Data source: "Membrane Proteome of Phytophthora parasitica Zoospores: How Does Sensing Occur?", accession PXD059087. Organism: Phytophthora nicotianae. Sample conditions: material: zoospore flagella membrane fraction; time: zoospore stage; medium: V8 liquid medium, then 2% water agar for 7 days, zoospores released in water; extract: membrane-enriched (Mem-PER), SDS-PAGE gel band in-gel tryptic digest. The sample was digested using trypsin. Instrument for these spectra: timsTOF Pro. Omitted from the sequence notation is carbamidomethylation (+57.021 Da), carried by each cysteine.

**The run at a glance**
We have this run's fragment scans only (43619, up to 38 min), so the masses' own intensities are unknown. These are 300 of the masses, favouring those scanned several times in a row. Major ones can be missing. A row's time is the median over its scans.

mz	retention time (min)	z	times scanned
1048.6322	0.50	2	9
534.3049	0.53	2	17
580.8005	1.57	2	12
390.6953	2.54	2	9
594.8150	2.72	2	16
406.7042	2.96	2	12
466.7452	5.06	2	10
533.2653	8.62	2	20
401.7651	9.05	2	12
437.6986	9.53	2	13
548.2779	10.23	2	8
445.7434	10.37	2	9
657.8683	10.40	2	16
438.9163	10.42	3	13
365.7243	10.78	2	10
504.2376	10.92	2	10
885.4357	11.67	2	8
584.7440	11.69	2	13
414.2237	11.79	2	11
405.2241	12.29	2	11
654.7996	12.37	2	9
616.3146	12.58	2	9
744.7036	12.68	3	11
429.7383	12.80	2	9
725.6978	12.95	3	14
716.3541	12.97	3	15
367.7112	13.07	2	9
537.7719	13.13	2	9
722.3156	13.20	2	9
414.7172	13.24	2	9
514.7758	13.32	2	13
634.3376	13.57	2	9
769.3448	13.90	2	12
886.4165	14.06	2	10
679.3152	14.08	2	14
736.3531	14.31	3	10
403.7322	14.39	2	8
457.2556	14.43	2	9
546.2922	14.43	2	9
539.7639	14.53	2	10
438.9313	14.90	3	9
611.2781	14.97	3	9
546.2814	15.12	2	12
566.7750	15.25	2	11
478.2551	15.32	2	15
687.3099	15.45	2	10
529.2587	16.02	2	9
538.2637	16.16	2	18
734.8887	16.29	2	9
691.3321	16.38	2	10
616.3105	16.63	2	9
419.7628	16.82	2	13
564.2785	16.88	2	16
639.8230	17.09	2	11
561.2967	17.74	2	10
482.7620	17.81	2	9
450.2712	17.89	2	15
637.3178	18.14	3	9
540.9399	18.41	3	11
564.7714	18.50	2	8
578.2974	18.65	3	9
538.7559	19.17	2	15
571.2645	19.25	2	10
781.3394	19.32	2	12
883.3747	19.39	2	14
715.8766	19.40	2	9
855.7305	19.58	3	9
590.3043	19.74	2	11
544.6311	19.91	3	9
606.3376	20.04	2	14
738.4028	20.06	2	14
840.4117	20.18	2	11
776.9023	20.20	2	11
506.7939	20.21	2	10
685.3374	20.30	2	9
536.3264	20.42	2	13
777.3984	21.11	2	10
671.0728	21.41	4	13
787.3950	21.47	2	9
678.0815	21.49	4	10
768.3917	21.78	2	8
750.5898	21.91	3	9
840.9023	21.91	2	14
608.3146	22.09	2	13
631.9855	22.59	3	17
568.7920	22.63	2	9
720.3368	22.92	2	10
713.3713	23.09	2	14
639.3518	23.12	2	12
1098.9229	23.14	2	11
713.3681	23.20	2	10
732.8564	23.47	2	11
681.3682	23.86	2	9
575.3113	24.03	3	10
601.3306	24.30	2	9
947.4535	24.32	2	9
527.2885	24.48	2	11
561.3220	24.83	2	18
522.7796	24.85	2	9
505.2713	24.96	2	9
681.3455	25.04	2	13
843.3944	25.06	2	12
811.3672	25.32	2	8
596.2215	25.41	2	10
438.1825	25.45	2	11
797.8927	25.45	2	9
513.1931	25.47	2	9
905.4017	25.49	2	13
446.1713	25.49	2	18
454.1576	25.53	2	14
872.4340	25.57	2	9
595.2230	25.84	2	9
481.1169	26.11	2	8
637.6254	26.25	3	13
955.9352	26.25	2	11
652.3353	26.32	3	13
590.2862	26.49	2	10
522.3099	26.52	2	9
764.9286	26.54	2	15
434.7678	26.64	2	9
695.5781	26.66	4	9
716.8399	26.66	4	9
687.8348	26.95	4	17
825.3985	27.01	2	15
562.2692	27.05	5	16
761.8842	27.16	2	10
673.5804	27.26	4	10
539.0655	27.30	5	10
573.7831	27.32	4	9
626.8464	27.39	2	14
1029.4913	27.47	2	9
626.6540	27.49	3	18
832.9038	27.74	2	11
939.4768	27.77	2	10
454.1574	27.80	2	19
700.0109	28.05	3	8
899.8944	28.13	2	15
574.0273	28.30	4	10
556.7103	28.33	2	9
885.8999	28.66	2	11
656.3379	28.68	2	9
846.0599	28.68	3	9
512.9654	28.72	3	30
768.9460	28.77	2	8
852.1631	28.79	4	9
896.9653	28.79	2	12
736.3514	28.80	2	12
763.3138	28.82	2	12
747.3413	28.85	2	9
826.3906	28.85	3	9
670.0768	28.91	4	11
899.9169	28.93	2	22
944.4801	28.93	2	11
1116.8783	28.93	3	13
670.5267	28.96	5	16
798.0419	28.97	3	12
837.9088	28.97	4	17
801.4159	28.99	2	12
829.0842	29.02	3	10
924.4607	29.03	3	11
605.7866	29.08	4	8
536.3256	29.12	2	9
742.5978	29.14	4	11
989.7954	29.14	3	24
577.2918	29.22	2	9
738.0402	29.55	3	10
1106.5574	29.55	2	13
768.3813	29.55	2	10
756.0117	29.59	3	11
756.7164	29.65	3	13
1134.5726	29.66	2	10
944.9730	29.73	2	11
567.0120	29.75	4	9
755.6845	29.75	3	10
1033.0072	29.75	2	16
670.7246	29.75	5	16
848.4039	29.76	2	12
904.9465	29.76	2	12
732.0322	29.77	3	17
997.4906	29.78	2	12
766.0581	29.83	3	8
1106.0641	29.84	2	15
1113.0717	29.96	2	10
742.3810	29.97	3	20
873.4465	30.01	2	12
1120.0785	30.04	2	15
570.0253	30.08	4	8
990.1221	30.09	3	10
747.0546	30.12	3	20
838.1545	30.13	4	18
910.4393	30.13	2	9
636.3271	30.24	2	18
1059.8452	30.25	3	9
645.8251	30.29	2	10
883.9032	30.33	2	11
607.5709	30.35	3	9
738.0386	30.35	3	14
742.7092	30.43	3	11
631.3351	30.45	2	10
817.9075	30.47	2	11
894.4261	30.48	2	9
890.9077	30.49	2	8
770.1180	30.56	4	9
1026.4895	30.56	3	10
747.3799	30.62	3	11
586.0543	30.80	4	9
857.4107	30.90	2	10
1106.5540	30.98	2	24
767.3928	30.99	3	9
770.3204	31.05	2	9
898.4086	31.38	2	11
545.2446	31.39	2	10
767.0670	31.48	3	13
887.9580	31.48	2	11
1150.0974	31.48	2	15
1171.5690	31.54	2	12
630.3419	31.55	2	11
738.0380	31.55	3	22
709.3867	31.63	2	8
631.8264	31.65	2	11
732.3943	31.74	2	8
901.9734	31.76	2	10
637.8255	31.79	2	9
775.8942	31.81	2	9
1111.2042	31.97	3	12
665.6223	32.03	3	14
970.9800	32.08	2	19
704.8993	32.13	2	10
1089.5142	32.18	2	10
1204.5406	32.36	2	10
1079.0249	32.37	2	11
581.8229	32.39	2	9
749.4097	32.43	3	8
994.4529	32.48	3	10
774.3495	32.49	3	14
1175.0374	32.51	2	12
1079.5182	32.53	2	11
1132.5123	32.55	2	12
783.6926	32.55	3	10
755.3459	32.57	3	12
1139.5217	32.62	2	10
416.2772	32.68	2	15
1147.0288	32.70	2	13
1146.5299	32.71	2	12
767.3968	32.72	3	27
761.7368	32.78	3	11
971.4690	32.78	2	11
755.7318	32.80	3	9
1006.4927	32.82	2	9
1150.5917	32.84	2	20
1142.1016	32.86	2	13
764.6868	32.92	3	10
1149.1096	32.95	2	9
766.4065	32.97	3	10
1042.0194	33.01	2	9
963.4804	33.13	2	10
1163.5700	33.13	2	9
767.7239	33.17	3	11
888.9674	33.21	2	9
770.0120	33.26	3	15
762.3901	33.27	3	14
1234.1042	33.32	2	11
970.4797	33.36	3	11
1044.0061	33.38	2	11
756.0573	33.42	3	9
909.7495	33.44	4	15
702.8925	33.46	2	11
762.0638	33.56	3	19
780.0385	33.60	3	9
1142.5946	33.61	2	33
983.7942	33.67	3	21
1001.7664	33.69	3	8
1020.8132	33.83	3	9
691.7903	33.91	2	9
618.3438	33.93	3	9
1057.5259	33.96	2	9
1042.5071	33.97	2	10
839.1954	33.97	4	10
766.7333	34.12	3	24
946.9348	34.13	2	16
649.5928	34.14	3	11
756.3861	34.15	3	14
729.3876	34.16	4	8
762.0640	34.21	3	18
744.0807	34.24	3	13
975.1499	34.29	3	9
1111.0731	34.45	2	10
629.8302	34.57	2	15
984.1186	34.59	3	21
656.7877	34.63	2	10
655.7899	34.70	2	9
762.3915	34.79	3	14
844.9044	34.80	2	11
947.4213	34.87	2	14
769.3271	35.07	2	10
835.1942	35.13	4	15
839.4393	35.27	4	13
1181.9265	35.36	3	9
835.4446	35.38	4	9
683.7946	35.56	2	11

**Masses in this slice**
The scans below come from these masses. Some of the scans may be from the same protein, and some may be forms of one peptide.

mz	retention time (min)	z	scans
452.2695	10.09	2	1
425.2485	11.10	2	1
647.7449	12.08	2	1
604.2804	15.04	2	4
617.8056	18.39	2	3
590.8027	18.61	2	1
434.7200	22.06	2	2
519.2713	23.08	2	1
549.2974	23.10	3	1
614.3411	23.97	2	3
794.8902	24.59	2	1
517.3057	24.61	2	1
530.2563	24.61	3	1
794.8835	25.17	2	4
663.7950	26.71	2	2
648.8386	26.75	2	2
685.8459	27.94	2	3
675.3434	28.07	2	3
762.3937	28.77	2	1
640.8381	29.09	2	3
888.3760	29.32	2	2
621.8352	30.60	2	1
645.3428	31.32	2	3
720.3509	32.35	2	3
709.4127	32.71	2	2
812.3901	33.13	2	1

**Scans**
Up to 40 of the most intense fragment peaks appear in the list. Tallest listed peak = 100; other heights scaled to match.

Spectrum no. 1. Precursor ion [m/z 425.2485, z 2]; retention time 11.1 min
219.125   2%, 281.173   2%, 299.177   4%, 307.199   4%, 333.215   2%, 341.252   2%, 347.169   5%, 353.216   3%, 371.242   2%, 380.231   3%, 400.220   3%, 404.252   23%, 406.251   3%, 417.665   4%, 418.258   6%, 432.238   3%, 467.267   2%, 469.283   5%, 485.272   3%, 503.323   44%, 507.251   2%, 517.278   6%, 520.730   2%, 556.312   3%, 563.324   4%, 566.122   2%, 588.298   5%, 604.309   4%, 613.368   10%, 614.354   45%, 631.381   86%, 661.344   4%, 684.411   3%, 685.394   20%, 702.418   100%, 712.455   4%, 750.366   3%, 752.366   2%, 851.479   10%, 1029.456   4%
Best candidate: FAQVAVSK
ID confidence: very high
Alternative assignments: none found
From: ATP-citrate synthase (AM587_10007636, A0A0W8E0I8)
Fragment annotation: 333.22 = y(3), 347.17 = b(3), 404.25 = y(4), 503.32 = y(5), 517.28 = b(5), 613.37 = y(6)-H2O, 614.35 = y(6)-NH3, 631.38 = y(6), 684.41 = y(7)-H2O, 685.39 = y(7)-NH3, 702.42 = y(7)

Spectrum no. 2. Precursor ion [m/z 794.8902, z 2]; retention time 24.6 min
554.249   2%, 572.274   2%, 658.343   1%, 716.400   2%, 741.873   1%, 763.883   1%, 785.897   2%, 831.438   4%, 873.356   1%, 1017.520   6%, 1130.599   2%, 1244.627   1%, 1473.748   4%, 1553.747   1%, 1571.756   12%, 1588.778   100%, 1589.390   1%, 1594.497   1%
Best candidate: DGTANLWDLNEGKR
ID confidence: very high
Alternative assignments: none found
From: Guanine nucleotide-binding protein subunit beta-like protein (L914_09883, W2NAI7)
Fragment annotation: 554.25 = b(6)-H2O, 572.27 = b(6), 658.34 = y(11)^2, 716.40 = y(6), 785.90 = prec-H2O^2, 831.44 = y(7), 1017.52 = y(8), 1130.60 = y(9), 1244.63 = y(10), 1473.75 = y(13), 1588.78 = prec

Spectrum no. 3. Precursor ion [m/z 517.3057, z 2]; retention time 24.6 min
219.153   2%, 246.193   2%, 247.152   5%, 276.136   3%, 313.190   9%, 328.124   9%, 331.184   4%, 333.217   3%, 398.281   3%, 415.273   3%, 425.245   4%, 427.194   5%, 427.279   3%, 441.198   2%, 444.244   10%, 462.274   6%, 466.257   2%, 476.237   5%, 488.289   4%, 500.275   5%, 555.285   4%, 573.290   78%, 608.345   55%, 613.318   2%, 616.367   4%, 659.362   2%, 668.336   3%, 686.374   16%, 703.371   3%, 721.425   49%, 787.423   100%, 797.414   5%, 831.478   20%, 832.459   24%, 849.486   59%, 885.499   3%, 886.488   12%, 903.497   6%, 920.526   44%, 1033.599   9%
Best candidate: LAQIFQVSK
ID confidence: very high
Alternative assignments: none found
From: Eukaryotic translation initiation factor 3 subunit A (L914_11299, W2N375)
Fragment annotation: 276.14 = int FQ, 313.19 = b(3), 333.22 = y(3), 425.25 = y(7)^2, 444.24 = y(4)-NH3, 488.29 = int IFQV, 608.35 = y(5), 721.43 = y(6), 831.48 = y(7)-H2O, 832.46 = y(7)-NH3, 849.49 = y(7), 903.50 = y(8)-NH3, 920.53 = y(8)
Further peaks fit a co-eluting peptide: FVTIPDDVK/2 at m/z 517.28, with 476.24 = y(4), 573.29 = y(5), 686.37 = y(6), 787.42 = y(7), 886.49 = y(8)

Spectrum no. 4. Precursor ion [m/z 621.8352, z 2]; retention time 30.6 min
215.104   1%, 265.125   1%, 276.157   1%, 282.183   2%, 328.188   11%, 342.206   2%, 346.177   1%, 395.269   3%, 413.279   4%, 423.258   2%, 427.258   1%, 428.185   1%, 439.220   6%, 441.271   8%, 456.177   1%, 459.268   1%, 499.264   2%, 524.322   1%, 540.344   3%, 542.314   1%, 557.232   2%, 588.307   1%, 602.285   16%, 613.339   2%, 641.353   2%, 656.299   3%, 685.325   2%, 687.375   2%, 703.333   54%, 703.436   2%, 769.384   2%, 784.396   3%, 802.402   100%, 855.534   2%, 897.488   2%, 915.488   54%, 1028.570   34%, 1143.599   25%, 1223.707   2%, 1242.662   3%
Best candidate: VDLLVTYYEK
ID confidence: very high
Alternative assignments: none found
From: Eukaryotic translation initiation factor 3 subunit A (L914_11299, W2N375)
Fragment annotation: 215.10 = b(2), 276.16 = y(2), 328.19 = b(3), 342.21 = int DLL, 413.28 = a(4), 423.26 = b(4)-H2O, 428.19 = int TYY, 439.22 = y(3), 441.27 = b(4), 456.18 = int YYE, 540.34 = b(5), 602.29 = y(4), 685.33 = y(5)-H2O, 703.33 = y(5), 784.40 = y(6)-H2O, 802.40 = y(6), 915.49 = y(7), 1028.57 = y(8), 1143.60 = y(9), 1242.66 = prec

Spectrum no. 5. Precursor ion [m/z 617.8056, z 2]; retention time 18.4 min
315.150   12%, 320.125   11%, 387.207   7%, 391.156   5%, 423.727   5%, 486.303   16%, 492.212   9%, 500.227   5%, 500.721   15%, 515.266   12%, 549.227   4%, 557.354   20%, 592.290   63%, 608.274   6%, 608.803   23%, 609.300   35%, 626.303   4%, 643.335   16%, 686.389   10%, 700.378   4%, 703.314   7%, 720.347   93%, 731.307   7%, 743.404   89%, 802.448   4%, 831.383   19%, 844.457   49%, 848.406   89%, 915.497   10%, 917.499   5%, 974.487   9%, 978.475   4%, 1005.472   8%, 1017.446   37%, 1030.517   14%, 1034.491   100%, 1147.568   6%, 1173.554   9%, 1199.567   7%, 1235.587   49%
Best candidate: GFDATGEAPITR
ID confidence: very high
Alternative assignments: none found
From: E1 ubiquitin-activating enzyme (L916_16427, W2I8S7)
Fragment annotation: 320.13 = b(3), 391.16 = b(4), 486.30 = y(4), 492.21 = b(5), 549.23 = b(6), 608.80 = prec-H2O^2, 609.30 = prec-NH3^2, 686.39 = y(6), 731.31 = b(8)-H2O, 743.40 = y(7), 844.46 = y(8), 915.50 = y(9), 1030.52 = y(10)

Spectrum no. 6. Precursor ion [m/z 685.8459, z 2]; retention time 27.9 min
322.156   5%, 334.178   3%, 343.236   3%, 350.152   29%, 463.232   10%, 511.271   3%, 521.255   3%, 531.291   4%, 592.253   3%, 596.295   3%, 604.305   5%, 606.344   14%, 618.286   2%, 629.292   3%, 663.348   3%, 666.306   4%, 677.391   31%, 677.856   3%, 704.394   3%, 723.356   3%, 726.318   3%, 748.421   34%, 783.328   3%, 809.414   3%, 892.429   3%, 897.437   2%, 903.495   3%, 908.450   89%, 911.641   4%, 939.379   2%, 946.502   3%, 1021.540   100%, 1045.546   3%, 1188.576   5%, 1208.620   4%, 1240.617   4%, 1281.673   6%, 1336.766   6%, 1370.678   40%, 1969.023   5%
Best candidate: YWLCAATTSGIK
ID confidence: very high
Alternative assignments: none found
From: Guanine nucleotide-binding protein subunit beta-like protein (L914_09883, W2NAI7)
Fragment annotation: 322.16 = a(2), 350.15 = b(2), 463.23 = b(3), 511.27 = y(10)^2, 604.31 = y(11)^2, 606.34 = y(6), 677.39 = y(7), 748.42 = y(8), 908.45 = y(9), 1021.54 = y(10), 1370.68 = prec

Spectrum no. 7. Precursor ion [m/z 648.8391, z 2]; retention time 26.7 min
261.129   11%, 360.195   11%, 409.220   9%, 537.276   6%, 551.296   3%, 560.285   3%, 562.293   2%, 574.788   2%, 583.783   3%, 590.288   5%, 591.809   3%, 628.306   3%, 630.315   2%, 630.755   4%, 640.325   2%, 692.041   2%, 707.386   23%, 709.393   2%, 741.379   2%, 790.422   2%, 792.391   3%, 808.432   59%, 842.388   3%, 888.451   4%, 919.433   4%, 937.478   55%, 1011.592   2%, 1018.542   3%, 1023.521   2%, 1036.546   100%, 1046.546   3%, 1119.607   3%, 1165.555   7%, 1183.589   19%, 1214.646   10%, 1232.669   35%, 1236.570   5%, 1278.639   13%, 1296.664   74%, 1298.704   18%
Best candidate: LM[+15.9949]VETGLQSFR
ID confidence: very high
Alternative assignments: none found
From: Beta-galactosidase (L914_09199, W2NB21)
Fragment annotation: 261.13 = b(2), 360.20 = b(3), 409.22 = y(3), 537.28 = y(4), 562.29 = a(5), 583.78 = y(10)-NH3^2, 590.29 = b(5), 640.33 = prec-NH3^2, 707.39 = y(6), 790.42 = y(7)-H2O, 808.43 = y(7), 888.45 = b(8), 937.48 = y(8), 1018.54 = y(9)-H2O, 1036.55 = y(9), 1183.59 = y(10), 1296.66 = prec

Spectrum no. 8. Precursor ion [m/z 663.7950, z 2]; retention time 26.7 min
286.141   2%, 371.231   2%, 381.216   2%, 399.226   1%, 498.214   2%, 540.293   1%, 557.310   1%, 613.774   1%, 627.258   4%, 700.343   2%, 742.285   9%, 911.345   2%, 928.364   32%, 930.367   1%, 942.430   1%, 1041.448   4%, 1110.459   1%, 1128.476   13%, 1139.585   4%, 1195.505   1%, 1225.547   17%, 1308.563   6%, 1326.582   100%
Best candidate: TPSIWDEYCR
ID confidence: very high
Alternative assignments: none found
From: Beta-galactosidase (L914_09199, W2NB21)
Fragment annotation: 286.14 = b(3), 371.23 = a(4), 381.22 = b(4)-H2O, 399.23 = b(4), 498.21 = y(3), 627.26 = y(4), 742.29 = y(5), 911.35 = y(6)-NH3, 928.36 = y(6), 1041.45 = y(7), 1128.48 = y(8), 1225.55 = y(9), 1326.58 = prec

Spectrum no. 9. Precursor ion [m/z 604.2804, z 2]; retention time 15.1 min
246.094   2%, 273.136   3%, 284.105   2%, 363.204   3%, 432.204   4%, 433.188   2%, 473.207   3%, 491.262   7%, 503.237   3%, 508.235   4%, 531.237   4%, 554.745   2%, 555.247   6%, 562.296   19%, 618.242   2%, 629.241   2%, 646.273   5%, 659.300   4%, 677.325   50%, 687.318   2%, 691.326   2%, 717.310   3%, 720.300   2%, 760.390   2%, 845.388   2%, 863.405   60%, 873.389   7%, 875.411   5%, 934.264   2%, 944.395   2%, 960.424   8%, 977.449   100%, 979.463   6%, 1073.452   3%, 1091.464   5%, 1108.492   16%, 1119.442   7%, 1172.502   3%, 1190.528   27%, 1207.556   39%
Best candidate: VMNWDAQTSR
ID confidence: very high
Alternative assignments: none found
From: Beta-galactosidase (L914_09199, W2NB21)
Fragment annotation: 246.09 = int MN, 273.14 = y(5)-NH3^2, 363.20 = y(3), 432.20 = y(7)^2, 491.26 = y(4), 531.24 = b(4), 554.75 = y(9)^2, 562.30 = y(5), 629.24 = b(5)-NH3, 646.27 = b(5), 659.30 = y(6)-H2O, 677.33 = y(6), 717.31 = b(6), 845.39 = y(7)-H2O, 863.41 = y(7), 960.42 = y(8)-NH3, 977.45 = y(8), 1091.46 = y(9)-NH3, 1108.49 = y(9), 1207.56 = prec

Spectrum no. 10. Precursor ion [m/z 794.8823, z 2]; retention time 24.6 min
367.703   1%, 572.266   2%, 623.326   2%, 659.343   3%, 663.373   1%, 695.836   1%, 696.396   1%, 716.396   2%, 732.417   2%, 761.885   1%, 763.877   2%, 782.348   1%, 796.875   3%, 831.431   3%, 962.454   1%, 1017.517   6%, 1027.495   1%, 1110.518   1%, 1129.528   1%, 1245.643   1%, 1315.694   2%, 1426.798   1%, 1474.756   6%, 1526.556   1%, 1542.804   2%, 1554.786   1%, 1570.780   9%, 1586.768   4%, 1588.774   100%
Same precursor as scan 2 and at about the same time. The peaks in common include that scan's b(6), y(6), y(7) and y(8).
Best candidate: DGTANLWDLNEGKR
ID confidence: high
Alternative assignments: none found
From: Guanine nucleotide-binding protein subunit beta-like protein (L914_09883, W2NAI7)
Fragment annotation: 572.27 = b(6), 716.40 = y(6), 831.43 = y(7), 1017.52 = y(8), 1315.69 = y(11), 1588.77 = prec

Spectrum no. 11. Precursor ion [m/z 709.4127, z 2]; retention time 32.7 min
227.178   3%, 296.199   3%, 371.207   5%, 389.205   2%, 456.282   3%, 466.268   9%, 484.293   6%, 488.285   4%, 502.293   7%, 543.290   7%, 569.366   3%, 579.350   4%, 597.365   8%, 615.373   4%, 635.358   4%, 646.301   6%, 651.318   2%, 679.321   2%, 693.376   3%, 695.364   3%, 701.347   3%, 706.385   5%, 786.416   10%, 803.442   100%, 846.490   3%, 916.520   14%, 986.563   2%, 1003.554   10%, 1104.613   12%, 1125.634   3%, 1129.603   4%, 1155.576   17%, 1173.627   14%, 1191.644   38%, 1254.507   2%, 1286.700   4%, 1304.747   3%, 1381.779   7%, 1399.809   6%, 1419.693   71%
Best candidate: ILSTSLPAFNLNK
ID confidence: very high
Alternative assignments: none found
From: ATP-citrate synthase (AM587_10007636, A0A0W8E0I8)
Fragment annotation: 227.18 = b(2), 296.20 = b(3)-H2O, 389.21 = int LSTS, 488.29 = y(4), 502.29 = b(5), 597.37 = b(6)-H2O, 615.37 = b(6), 635.36 = y(5), 706.39 = y(6), 786.42 = y(7)-NH3, 803.44 = y(7), 916.52 = y(8), 1003.55 = y(9), 1104.61 = y(10), 1173.63 = y(11)-H2O, 1191.64 = y(11), 1286.70 = y(12)-H2O, 1304.75 = y(12)

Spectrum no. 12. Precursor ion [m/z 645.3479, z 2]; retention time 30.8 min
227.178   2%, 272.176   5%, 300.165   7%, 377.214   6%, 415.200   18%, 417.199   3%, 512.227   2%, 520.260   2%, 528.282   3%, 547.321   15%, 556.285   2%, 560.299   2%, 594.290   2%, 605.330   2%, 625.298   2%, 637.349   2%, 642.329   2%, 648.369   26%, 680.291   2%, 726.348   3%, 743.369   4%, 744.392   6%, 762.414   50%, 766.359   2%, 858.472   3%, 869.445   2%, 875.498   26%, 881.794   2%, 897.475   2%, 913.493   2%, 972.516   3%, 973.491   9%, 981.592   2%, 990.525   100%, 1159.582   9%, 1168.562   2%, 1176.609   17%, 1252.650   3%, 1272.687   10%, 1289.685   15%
Best candidate: LWDLNTGITTR
ID confidence: very high
Alternative assignments: none found
From: Guanine nucleotide-binding protein subunit beta-like protein (L914_09883, W2NAI7)
Fragment annotation: 272.18 = a(2), 300.17 = b(2), 377.21 = y(3), 415.20 = b(3), 528.28 = b(4), 547.32 = y(5), 625.30 = b(5)-NH3, 642.33 = b(5), 648.37 = y(6), 726.35 = b(6)-NH3, 743.37 = b(6), 744.39 = y(7)-H2O, 762.41 = y(7), 858.47 = y(8)-NH3, 875.50 = y(8), 913.49 = b(8), 972.52 = y(9)-H2O, 973.49 = y(9)-NH3, 990.53 = y(9), 1159.58 = y(10)-NH3, 1176.61 = y(10), 1289.69 = prec

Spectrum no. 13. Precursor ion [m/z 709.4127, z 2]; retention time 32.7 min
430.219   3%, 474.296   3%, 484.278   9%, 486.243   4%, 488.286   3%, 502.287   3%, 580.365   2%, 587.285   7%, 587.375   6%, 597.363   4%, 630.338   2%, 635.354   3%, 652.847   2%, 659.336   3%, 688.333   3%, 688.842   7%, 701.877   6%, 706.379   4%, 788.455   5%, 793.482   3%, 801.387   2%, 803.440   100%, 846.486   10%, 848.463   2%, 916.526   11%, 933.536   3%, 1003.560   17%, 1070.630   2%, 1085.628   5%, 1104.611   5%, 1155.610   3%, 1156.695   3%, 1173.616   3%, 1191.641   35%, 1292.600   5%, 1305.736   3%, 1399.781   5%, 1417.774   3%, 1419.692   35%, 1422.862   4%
Same precursor as scan 11 and at about the same time. Shared peaks include that scan's y(4), y(5), y(6), y(7), y(8), y(9), y(10) and y(11).
Best candidate: ILSTSLPAFNLNK
ID confidence: very high
Alternative assignments: none found
From: ATP-citrate synthase (AM587_10007636, A0A0W8E0I8)
Fragment annotation: 474.30 = a(5), 484.28 = b(5)-H2O, 488.29 = y(4), 502.29 = b(5), 597.36 = b(6)-H2O, 635.35 = y(5), 706.38 = y(6), 803.44 = y(7), 916.53 = y(8), 1003.56 = y(9), 1104.61 = y(10), 1173.62 = y(11)-H2O, 1191.64 = y(11)

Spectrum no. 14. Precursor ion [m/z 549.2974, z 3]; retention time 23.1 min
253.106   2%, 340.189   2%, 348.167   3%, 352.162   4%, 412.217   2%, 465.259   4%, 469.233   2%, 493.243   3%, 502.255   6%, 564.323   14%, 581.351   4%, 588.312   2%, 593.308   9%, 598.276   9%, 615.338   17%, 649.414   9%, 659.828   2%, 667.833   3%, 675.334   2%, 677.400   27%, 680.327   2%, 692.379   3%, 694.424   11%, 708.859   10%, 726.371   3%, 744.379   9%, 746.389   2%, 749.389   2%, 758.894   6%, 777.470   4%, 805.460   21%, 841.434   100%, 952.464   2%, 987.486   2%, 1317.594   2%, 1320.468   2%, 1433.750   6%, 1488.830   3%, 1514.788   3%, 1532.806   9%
Best candidate: IVVHDLQPEIEEPK
ID confidence: very high
Alternative assignments: none found
From: Guanine nucleotide-binding protein subunit beta-like protein (L914_09883, W2NAI7)
Fragment annotation: 340.19 = int PEI, 352.16 = int VHD, 412.22 = y(7)-H2O^2, 469.23 = int PEIE, 502.26 = y(4), 564.32 = b(5), 598.28 = int PEIEE, 615.34 = y(5), 667.83 = y(11)^2, 677.40 = b(6), 708.86 = y(12)-NH3^2, 726.37 = y(6)-H2O, 744.38 = y(6), 777.47 = a(7), 805.46 = b(7), 841.43 = y(7), 952.46 = y(8)-NH3, 1433.75 = y(12), 1514.79 = y(13)-H2O, 1532.81 = y(13)

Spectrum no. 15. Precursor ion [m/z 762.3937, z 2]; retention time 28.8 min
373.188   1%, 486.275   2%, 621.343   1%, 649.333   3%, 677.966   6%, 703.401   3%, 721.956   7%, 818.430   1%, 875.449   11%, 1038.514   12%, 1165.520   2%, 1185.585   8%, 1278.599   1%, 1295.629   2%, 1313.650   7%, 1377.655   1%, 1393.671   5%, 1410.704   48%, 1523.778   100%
Best candidate: LPQFYGDQSELVK
ID confidence: very high
Alternative assignments: none found
From: Beta-galactosidase (L914_09199, W2NB21)
Fragment annotation: 373.19 = int PQF, 486.28 = b(4), 621.34 = a(5), 649.33 = b(5), 703.40 = y(6), 818.43 = y(7), 875.45 = y(8), 1038.51 = y(9), 1165.52 = b(10), 1185.59 = y(10), 1278.60 = b(11), 1295.63 = y(11)-H2O, 1313.65 = y(11), 1377.66 = b(12), 1393.67 = y(12)-NH3, 1410.70 = y(12), 1523.78 = prec

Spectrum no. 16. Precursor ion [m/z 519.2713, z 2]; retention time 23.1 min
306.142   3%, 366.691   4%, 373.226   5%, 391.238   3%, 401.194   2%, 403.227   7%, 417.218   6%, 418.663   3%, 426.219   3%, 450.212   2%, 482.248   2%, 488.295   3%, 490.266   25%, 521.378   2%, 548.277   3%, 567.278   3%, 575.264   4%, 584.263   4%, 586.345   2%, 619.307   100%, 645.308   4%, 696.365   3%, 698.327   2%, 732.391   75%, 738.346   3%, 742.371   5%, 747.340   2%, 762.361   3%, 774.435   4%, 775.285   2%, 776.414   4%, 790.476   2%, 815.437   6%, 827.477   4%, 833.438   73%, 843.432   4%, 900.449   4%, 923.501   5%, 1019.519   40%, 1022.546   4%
Best candidate: GFTLESVER
ID confidence: very high
Alternative assignments: none found
From: Eukaryotic translation initiation factor 3 subunit A (L914_11299, W2N375)
Fragment annotation: 306.14 = b(3), 366.69 = y(6)^2, 403.23 = y(3), 417.22 = y(7)^2, 482.25 = y(8)-NH3^2, 490.27 = y(4), 548.28 = b(5), 619.31 = y(5), 732.39 = y(6), 815.44 = y(7)-H2O, 833.44 = y(7)

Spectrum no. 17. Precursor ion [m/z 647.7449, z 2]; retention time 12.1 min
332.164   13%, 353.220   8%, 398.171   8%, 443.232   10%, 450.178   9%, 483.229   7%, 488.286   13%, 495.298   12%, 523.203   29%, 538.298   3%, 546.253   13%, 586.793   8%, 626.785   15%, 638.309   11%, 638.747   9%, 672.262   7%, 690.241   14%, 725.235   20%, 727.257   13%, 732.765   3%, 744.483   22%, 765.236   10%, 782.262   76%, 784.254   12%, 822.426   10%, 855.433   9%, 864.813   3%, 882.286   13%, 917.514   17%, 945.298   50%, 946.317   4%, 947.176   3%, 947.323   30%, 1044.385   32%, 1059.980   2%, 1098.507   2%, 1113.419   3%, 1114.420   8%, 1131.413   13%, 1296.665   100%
Best candidate: YSVYGCDDCR
ID confidence: very high
Alternative assignments: none found
From: FZ domain-containing protein (L914_21037, W2M4T0)
Fragment annotation: 332.16 = b(3)-H2O, 450.18 = y(3), 638.75 = prec-H2O^2, 725.24 = y(5), 765.24 = y(6)-NH3, 782.26 = y(6), 1044.39 = y(8), 1113.42 = y(9)-H2O, 1131.41 = y(9)

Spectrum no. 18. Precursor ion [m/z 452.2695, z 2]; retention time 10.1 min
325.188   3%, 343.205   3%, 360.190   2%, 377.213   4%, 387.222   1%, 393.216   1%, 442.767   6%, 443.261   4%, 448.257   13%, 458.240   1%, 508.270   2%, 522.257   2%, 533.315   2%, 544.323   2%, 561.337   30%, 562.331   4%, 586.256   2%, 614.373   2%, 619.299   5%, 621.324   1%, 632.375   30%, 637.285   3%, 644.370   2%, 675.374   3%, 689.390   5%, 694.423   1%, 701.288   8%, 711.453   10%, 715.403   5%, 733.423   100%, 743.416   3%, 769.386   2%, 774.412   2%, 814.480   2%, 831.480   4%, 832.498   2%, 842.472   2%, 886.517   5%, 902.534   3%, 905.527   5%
Best candidate: AVTAIATTR
ID confidence: very high
Alternative assignments: none found
From: Guanine nucleotide-binding protein subunit beta-like protein (L914_09883, W2NAI7)
Fragment annotation: 325.19 = b(4)-H2O, 360.19 = y(3)-NH3, 377.21 = y(3), 387.22 = int IATT, 443.26 = prec-H2O^2, 448.26 = y(4), 561.34 = y(5), 614.37 = y(6)-H2O, 632.38 = y(6), 715.40 = y(7)-H2O, 733.42 = y(7), 814.48 = y(8)-H2O, 832.50 = y(8)

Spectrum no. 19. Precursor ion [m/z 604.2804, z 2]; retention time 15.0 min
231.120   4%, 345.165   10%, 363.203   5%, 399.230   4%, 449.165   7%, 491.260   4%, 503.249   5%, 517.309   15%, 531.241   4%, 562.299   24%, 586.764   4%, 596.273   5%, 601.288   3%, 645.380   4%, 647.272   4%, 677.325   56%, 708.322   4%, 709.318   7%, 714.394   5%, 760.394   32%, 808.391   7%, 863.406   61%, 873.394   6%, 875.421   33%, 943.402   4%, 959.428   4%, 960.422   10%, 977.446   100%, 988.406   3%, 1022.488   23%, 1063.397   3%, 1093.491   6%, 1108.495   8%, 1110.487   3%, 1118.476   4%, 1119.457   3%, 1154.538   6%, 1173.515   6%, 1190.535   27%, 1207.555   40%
Same precursor as scan 9 and at about the same time. The peaks in common include that scan's b(4), y(3), y(4), y(5), y(6), y(7), y(8) and y(9).
Best candidate: VMNWDAQTSR
ID confidence: very high
Alternative assignments: none found
From: Beta-galactosidase (L914_09199, W2NB21)
Fragment annotation: 231.12 = b(2), 345.17 = b(3), 363.20 = y(3), 491.26 = y(4), 503.25 = a(4), 531.24 = b(4), 562.30 = y(5), 677.33 = y(6), 863.41 = y(7), 959.43 = y(8)-H2O, 960.42 = y(8)-NH3, 977.45 = y(8), 1108.50 = y(9), 1207.56 = prec

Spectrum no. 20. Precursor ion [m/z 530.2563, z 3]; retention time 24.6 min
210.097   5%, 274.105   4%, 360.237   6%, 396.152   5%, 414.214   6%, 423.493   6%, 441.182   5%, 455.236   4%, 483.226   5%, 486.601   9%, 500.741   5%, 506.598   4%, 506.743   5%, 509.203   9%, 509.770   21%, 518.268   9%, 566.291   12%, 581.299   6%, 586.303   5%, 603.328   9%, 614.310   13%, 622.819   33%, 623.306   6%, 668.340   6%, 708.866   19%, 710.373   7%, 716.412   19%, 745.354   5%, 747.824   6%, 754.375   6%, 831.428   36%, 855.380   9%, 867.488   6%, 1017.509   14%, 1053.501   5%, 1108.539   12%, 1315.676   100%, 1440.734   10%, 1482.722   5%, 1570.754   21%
Same neutral mass as scan 10, in a different charge state and at about the same time. The peaks in common include that scan's y(6), y(7), y(8) and y(11).
Best candidate: DGTANLWDLNEGKR
ID confidence: high
Alternative assignments: none found
From: Guanine nucleotide-binding protein subunit beta-like protein (L914_09883, W2NAI7)
Fragment annotation: 274.11 = b(3), 360.24 = y(3), 414.21 = int NLW, 500.74 = y(8)-NH3^2, 586.30 = y(5)-NH3, 603.33 = y(5), 614.31 = y(10)-NH3^2, 622.82 = y(10)^2, 708.87 = y(12)^2, 716.41 = y(6), 831.43 = y(7), 855.38 = b(8)-H2O, 1017.51 = y(8), 1315.68 = y(11)

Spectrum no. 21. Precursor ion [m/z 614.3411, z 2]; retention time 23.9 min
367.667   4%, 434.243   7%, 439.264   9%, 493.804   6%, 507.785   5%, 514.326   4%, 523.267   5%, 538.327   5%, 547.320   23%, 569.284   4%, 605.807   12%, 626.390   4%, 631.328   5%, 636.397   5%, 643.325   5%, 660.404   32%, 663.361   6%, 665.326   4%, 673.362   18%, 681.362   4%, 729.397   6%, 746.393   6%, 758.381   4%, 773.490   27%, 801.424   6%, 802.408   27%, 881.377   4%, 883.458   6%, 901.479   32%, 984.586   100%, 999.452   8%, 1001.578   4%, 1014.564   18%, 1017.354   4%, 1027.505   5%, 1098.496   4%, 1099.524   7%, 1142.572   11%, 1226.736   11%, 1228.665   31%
Best candidate: ENPNLLLTASR
ID confidence: very high
Alternative assignments: none found
From: Guanine nucleotide-binding protein subunit beta-like protein (L914_09883, W2NAI7)
Fragment annotation: 434.24 = y(4), 547.32 = y(5), 660.40 = y(6), 681.36 = b(6), 773.49 = y(7), 984.59 = y(9)

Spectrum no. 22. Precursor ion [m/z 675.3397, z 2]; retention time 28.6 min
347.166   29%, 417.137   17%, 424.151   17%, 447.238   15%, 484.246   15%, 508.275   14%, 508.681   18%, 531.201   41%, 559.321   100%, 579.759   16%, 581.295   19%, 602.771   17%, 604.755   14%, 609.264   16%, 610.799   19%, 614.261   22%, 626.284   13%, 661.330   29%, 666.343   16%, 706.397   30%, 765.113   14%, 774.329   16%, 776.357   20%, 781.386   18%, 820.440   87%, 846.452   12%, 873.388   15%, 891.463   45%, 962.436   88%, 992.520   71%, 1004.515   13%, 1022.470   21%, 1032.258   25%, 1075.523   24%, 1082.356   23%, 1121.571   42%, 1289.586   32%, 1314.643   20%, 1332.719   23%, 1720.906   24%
Best candidate: LDETANFLVGDR
ID confidence: very high
Alternative assignments: none found
From: ATP-citrate synthase (AM587_10007636, A0A0W8E0I8)
Fragment annotation: 347.17 = y(3), 559.32 = y(5), 626.28 = b(6)-H2O, 666.34 = prec-H2O^2, 706.40 = y(6), 774.33 = b(7)-NH3, 820.44 = y(7), 891.46 = y(8), 992.52 = y(9), 1121.57 = y(10)
Further peaks fit a co-eluting peptide: FEIWDTAGQER/2 at m/z 676.32, with 661.33 = y(6), 776.36 = y(7), 962.44 = y(8), 1075.52 = y(9)

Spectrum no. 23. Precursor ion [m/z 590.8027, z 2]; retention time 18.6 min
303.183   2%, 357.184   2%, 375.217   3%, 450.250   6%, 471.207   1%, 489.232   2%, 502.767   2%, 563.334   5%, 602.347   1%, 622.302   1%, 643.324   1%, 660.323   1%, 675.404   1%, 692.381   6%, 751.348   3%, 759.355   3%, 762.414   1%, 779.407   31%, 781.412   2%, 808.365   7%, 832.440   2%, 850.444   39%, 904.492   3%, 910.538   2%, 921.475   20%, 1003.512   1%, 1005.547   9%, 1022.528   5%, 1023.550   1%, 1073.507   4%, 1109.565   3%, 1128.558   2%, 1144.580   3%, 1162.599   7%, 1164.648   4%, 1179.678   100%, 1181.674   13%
Best candidate: ASTAASEIFQR
ID confidence: very high
Alternative assignments: none found
From: Eukaryotic translation initiation factor 3 subunit A (L914_11299, W2N375)
Fragment annotation: 303.18 = y(2), 450.25 = y(3), 489.23 = b(6), 502.77 = y(9)-H2O^2, 563.33 = y(4), 692.38 = y(5), 779.41 = y(6), 832.44 = y(7)-H2O, 850.44 = y(7), 921.48 = y(8), 1022.53 = y(9), 1109.57 = y(10)

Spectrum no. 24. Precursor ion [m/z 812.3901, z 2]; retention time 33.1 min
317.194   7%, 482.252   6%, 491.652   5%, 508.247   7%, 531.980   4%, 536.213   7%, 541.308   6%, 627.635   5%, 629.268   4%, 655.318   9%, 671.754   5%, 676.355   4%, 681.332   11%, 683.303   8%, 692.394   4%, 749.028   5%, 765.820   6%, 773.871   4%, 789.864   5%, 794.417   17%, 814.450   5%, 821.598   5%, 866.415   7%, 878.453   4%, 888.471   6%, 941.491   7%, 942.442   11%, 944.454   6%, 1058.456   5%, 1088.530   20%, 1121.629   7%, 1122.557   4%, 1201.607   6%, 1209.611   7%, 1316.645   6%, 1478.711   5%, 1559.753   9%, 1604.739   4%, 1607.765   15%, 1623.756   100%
Best candidate: GSYDLFM[+15.9949]LNSYAAR
ID confidence: high
Alternative assignments: none found
From: Beta-galactosidase (L914_09199, W2NB21)
Fragment annotation: 317.19 = y(3), 681.33 = y(6), 683.30 = b(6), 794.42 = y(7), 1088.53 = y(9), 1201.61 = y(10), 1316.65 = y(11), 1623.76 = prec

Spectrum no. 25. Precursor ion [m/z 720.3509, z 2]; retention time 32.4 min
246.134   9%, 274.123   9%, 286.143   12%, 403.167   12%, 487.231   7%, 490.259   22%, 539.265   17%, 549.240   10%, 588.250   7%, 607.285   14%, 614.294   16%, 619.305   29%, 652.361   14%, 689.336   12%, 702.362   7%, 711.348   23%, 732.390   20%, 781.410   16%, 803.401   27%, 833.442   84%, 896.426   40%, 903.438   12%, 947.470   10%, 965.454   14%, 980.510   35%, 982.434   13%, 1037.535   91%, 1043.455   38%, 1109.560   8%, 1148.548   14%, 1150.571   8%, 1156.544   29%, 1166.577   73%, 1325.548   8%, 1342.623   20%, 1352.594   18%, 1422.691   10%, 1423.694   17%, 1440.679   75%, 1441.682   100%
Compared with scan 16, this peptide measures about 402.16 Da heavier. Recurring here: scan 16's y(4), y(5), y(6) and y(7).
Best candidate: SWEGFTLESVER
ID confidence: very high
Alternative assignments: none found
From: Eukaryotic translation initiation factor 3 subunit A (L914_11299, W2N375)
Fragment annotation: 274.12 = b(2), 403.17 = b(3), 490.26 = y(4), 619.31 = y(5), 711.35 = prec-H2O^2, 732.39 = y(6), 833.44 = y(7), 980.51 = y(8), 1037.54 = y(9), 1148.55 = y(10)-H2O, 1166.58 = y(10)
Further peaks fit a co-eluting peptide: VDALM[+15.9949]DEINFMK/2 at m/z 721.34, with 286.14 = b(3), 539.27 = y(4), 896.43 = y(7), 1043.46 = y(8), 1156.54 = y(9)

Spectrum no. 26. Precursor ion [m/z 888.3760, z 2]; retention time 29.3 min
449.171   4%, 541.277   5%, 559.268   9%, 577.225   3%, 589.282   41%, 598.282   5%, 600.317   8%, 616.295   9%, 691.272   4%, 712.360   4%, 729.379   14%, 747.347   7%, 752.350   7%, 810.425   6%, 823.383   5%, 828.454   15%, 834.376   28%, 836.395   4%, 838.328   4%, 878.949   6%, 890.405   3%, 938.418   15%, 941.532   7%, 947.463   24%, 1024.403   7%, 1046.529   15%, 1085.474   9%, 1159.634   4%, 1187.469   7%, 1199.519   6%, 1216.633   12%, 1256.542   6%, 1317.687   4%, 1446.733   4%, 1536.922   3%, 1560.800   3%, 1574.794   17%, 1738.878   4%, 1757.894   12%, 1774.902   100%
Best candidate: DAFDAGNFDAYPEDTK
ID confidence: very high
Alternative assignments: none found
From: cGMP-dependent protein kinase (L917_05832, W2LH10)
Fragment annotation: 449.17 = b(4), 577.23 = b(6), 589.28 = y(5), 691.27 = b(7), 752.35 = y(6), 823.38 = y(7), 838.33 = b(8), 938.42 = y(8), 1024.40 = b(10), 1085.47 = y(9), 1187.47 = b(11), 1199.52 = y(10), 1256.54 = y(11)

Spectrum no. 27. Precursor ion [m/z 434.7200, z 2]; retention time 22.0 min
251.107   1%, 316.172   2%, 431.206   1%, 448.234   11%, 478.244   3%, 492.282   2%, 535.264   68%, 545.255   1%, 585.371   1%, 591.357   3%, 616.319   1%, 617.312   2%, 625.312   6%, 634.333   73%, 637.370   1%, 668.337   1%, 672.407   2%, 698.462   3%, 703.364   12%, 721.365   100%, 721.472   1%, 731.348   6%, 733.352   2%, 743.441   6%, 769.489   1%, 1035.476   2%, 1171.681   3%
Best candidate: FSVSWSR
ID confidence: very high
Alternative assignments: none found
From: Beta-galactosidase (L914_09199, W2NB21)
Fragment annotation: 431.21 = y(3)-NH3, 448.23 = y(3), 535.26 = y(4), 616.32 = y(5)-H2O, 617.31 = y(5)-NH3, 634.33 = y(5), 703.36 = y(6)-H2O, 721.37 = y(6)

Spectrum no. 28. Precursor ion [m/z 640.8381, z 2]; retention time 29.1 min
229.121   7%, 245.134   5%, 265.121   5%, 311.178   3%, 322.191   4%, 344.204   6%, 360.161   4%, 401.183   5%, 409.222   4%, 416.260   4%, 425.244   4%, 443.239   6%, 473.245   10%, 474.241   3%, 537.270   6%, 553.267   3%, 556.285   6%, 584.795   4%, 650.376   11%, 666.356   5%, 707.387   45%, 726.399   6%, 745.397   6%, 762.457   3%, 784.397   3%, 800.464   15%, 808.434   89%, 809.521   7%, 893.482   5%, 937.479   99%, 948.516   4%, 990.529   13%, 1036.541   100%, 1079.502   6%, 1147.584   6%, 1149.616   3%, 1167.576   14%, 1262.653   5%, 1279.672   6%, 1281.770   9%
Relative to scan 7, the neutral mass is about 16.00 Da lighter. Recurring here: scan 7's y(3), y(4), y(6), y(7), y(8) and y(9). Shifted by that mass: scan 7's b(2) to 245.13, y(10) to 1167.58.
Best candidate: LMVETGLQSFR
ID confidence: very high
Alternative assignments: none found
From: Beta-galactosidase (L914_09199, W2NB21)
Fragment annotation: 229.12 = int VE, 245.13 = b(2), 322.19 = y(2), 344.20 = b(3), 360.16 = int MVE, 409.22 = y(3), 473.25 = b(4), 537.27 = y(4), 556.29 = b(5)-H2O, 707.39 = y(6), 726.40 = b(7)-H2O, 808.43 = y(7), 937.48 = y(8), 1036.54 = y(9), 1167.58 = y(10)

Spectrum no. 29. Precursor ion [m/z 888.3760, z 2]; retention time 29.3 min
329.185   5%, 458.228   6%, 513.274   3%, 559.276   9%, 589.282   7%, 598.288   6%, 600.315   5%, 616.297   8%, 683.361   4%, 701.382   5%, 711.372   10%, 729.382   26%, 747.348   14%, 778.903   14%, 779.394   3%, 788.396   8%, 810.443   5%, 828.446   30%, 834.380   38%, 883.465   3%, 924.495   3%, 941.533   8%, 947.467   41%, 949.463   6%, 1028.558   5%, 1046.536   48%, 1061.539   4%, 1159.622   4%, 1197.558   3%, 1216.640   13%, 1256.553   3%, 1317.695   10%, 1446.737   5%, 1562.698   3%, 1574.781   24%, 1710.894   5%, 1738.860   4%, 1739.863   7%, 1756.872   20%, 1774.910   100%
Best candidate: DAFDAGNFDAYPEDTK
ID confidence: low
Alternative assignments: none found
From: cGMP-dependent protein kinase (L917_05832, W2LH10), if the peptide is right
Fragment annotation: 589.28 = y(5), 1256.55 = y(11)

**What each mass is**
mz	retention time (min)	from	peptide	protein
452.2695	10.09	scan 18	AVTAIATTR	Guanine nucleotide-binding protein subunit beta-like protein (W2NAI7)
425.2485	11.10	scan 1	FAQVAVSK	ATP-citrate synthase (A0A0W8E0I8)
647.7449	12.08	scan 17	YSVYGCDDCR	FZ domain-containing protein (W2M4T0)
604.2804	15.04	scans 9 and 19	VMNWDAQTSR	Beta-galactosidase (W2NB21)
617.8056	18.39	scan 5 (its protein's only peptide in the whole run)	GFDATGEAPITR	E1 ubiquitin-activating enzyme (W2I8S7) (rests on one peptide)
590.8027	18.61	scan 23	ASTAASEIFQR	Eukaryotic translation initiation factor 3 subunit A (W2N375)
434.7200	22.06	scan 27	FSVSWSR	Beta-galactosidase (W2NB21)
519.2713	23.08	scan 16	GFTLESVER	Eukaryotic translation initiation factor 3 subunit A (W2N375)
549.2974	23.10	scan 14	IVVHDLQPEIEEPK	Guanine nucleotide-binding protein subunit beta-like protein (W2NAI7)
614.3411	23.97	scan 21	ENPNLLLTASR	Guanine nucleotide-binding protein subunit beta-like protein (W2NAI7)
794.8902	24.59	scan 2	DGTANLWDLNEGKR	Guanine nucleotide-binding protein subunit beta-like protein (W2NAI7)
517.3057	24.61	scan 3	LAQIFQVSK	Eukaryotic translation initiation factor 3 subunit A (W2N375)
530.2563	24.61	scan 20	DGTANLWDLNEGKR	Guanine nucleotide-binding protein subunit beta-like protein (W2NAI7)
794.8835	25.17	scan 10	DGTANLWDLNEGKR	Guanine nucleotide-binding protein subunit beta-like protein (W2NAI7)
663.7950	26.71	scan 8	TPSIWDEYCR	Beta-galactosidase (W2NB21)
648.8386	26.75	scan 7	LM[+15.9949]VETGLQSFR	Beta-galactosidase (W2NB21)
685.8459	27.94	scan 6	YWLCAATTSGIK	Guanine nucleotide-binding protein subunit beta-like protein (W2NAI7)
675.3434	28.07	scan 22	LDETANFLVGDR	ATP-citrate synthase (A0A0W8E0I8)
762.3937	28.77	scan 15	LPQFYGDQSELVK	Beta-galactosidase (W2NB21)
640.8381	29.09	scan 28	LMVETGLQSFR	Beta-galactosidase (W2NB21)
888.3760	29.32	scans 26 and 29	DAFDAGNFDAYPEDTK	cGMP-dependent protein kinase (W2LH10)
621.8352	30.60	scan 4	VDLLVTYYEK	Eukaryotic translation initiation factor 3 subunit A (W2N375)
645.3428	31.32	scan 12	LWDLNTGITTR	Guanine nucleotide-binding protein subunit beta-like protein (W2NAI7)
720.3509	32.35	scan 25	SWEGFTLESVER	Eukaryotic translation initiation factor 3 subunit A (W2N375)
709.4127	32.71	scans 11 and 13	ILSTSLPAFNLNK	ATP-citrate synthase (A0A0W8E0I8)
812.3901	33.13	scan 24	GSYDLFM[+15.9949]LNSYAAR	Beta-galactosidase (W2NB21)

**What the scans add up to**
- Scans 1, 11, 13 and 22: 3 peptides of ATP-citrate synthase (AM587_10007636, A0A0W8E0I8). These scans cover residues 14-26, 28-35 and 230-241 of its 1105 residues.
- Scans 2, 6, 10, 12, 14, 18, 20 and 21: 6 peptides of Guanine nucleotide-binding protein subunit beta-like protein (L914_09883, W2NAI7). These scans cover residues 36-55, 108-118, 232-245, 265-276 and 284-297 of its 334 residues.
- Scans 3, 4, 16, 23 and 25: 5 peptides of Eukaryotic translation initiation factor 3 subunit A (L914_11299, W2N375). These scans cover residues 237-248, 289-307 and 428-438 of its 1146 residues.
- Scans 7, 8, 9, 15, 19, 24, 27 and 28: 6 peptides of Beta-galactosidase (L914_09199, W2NB21). These scans cover residues 52-61, 85-112 and 304-330 of its 566 residues.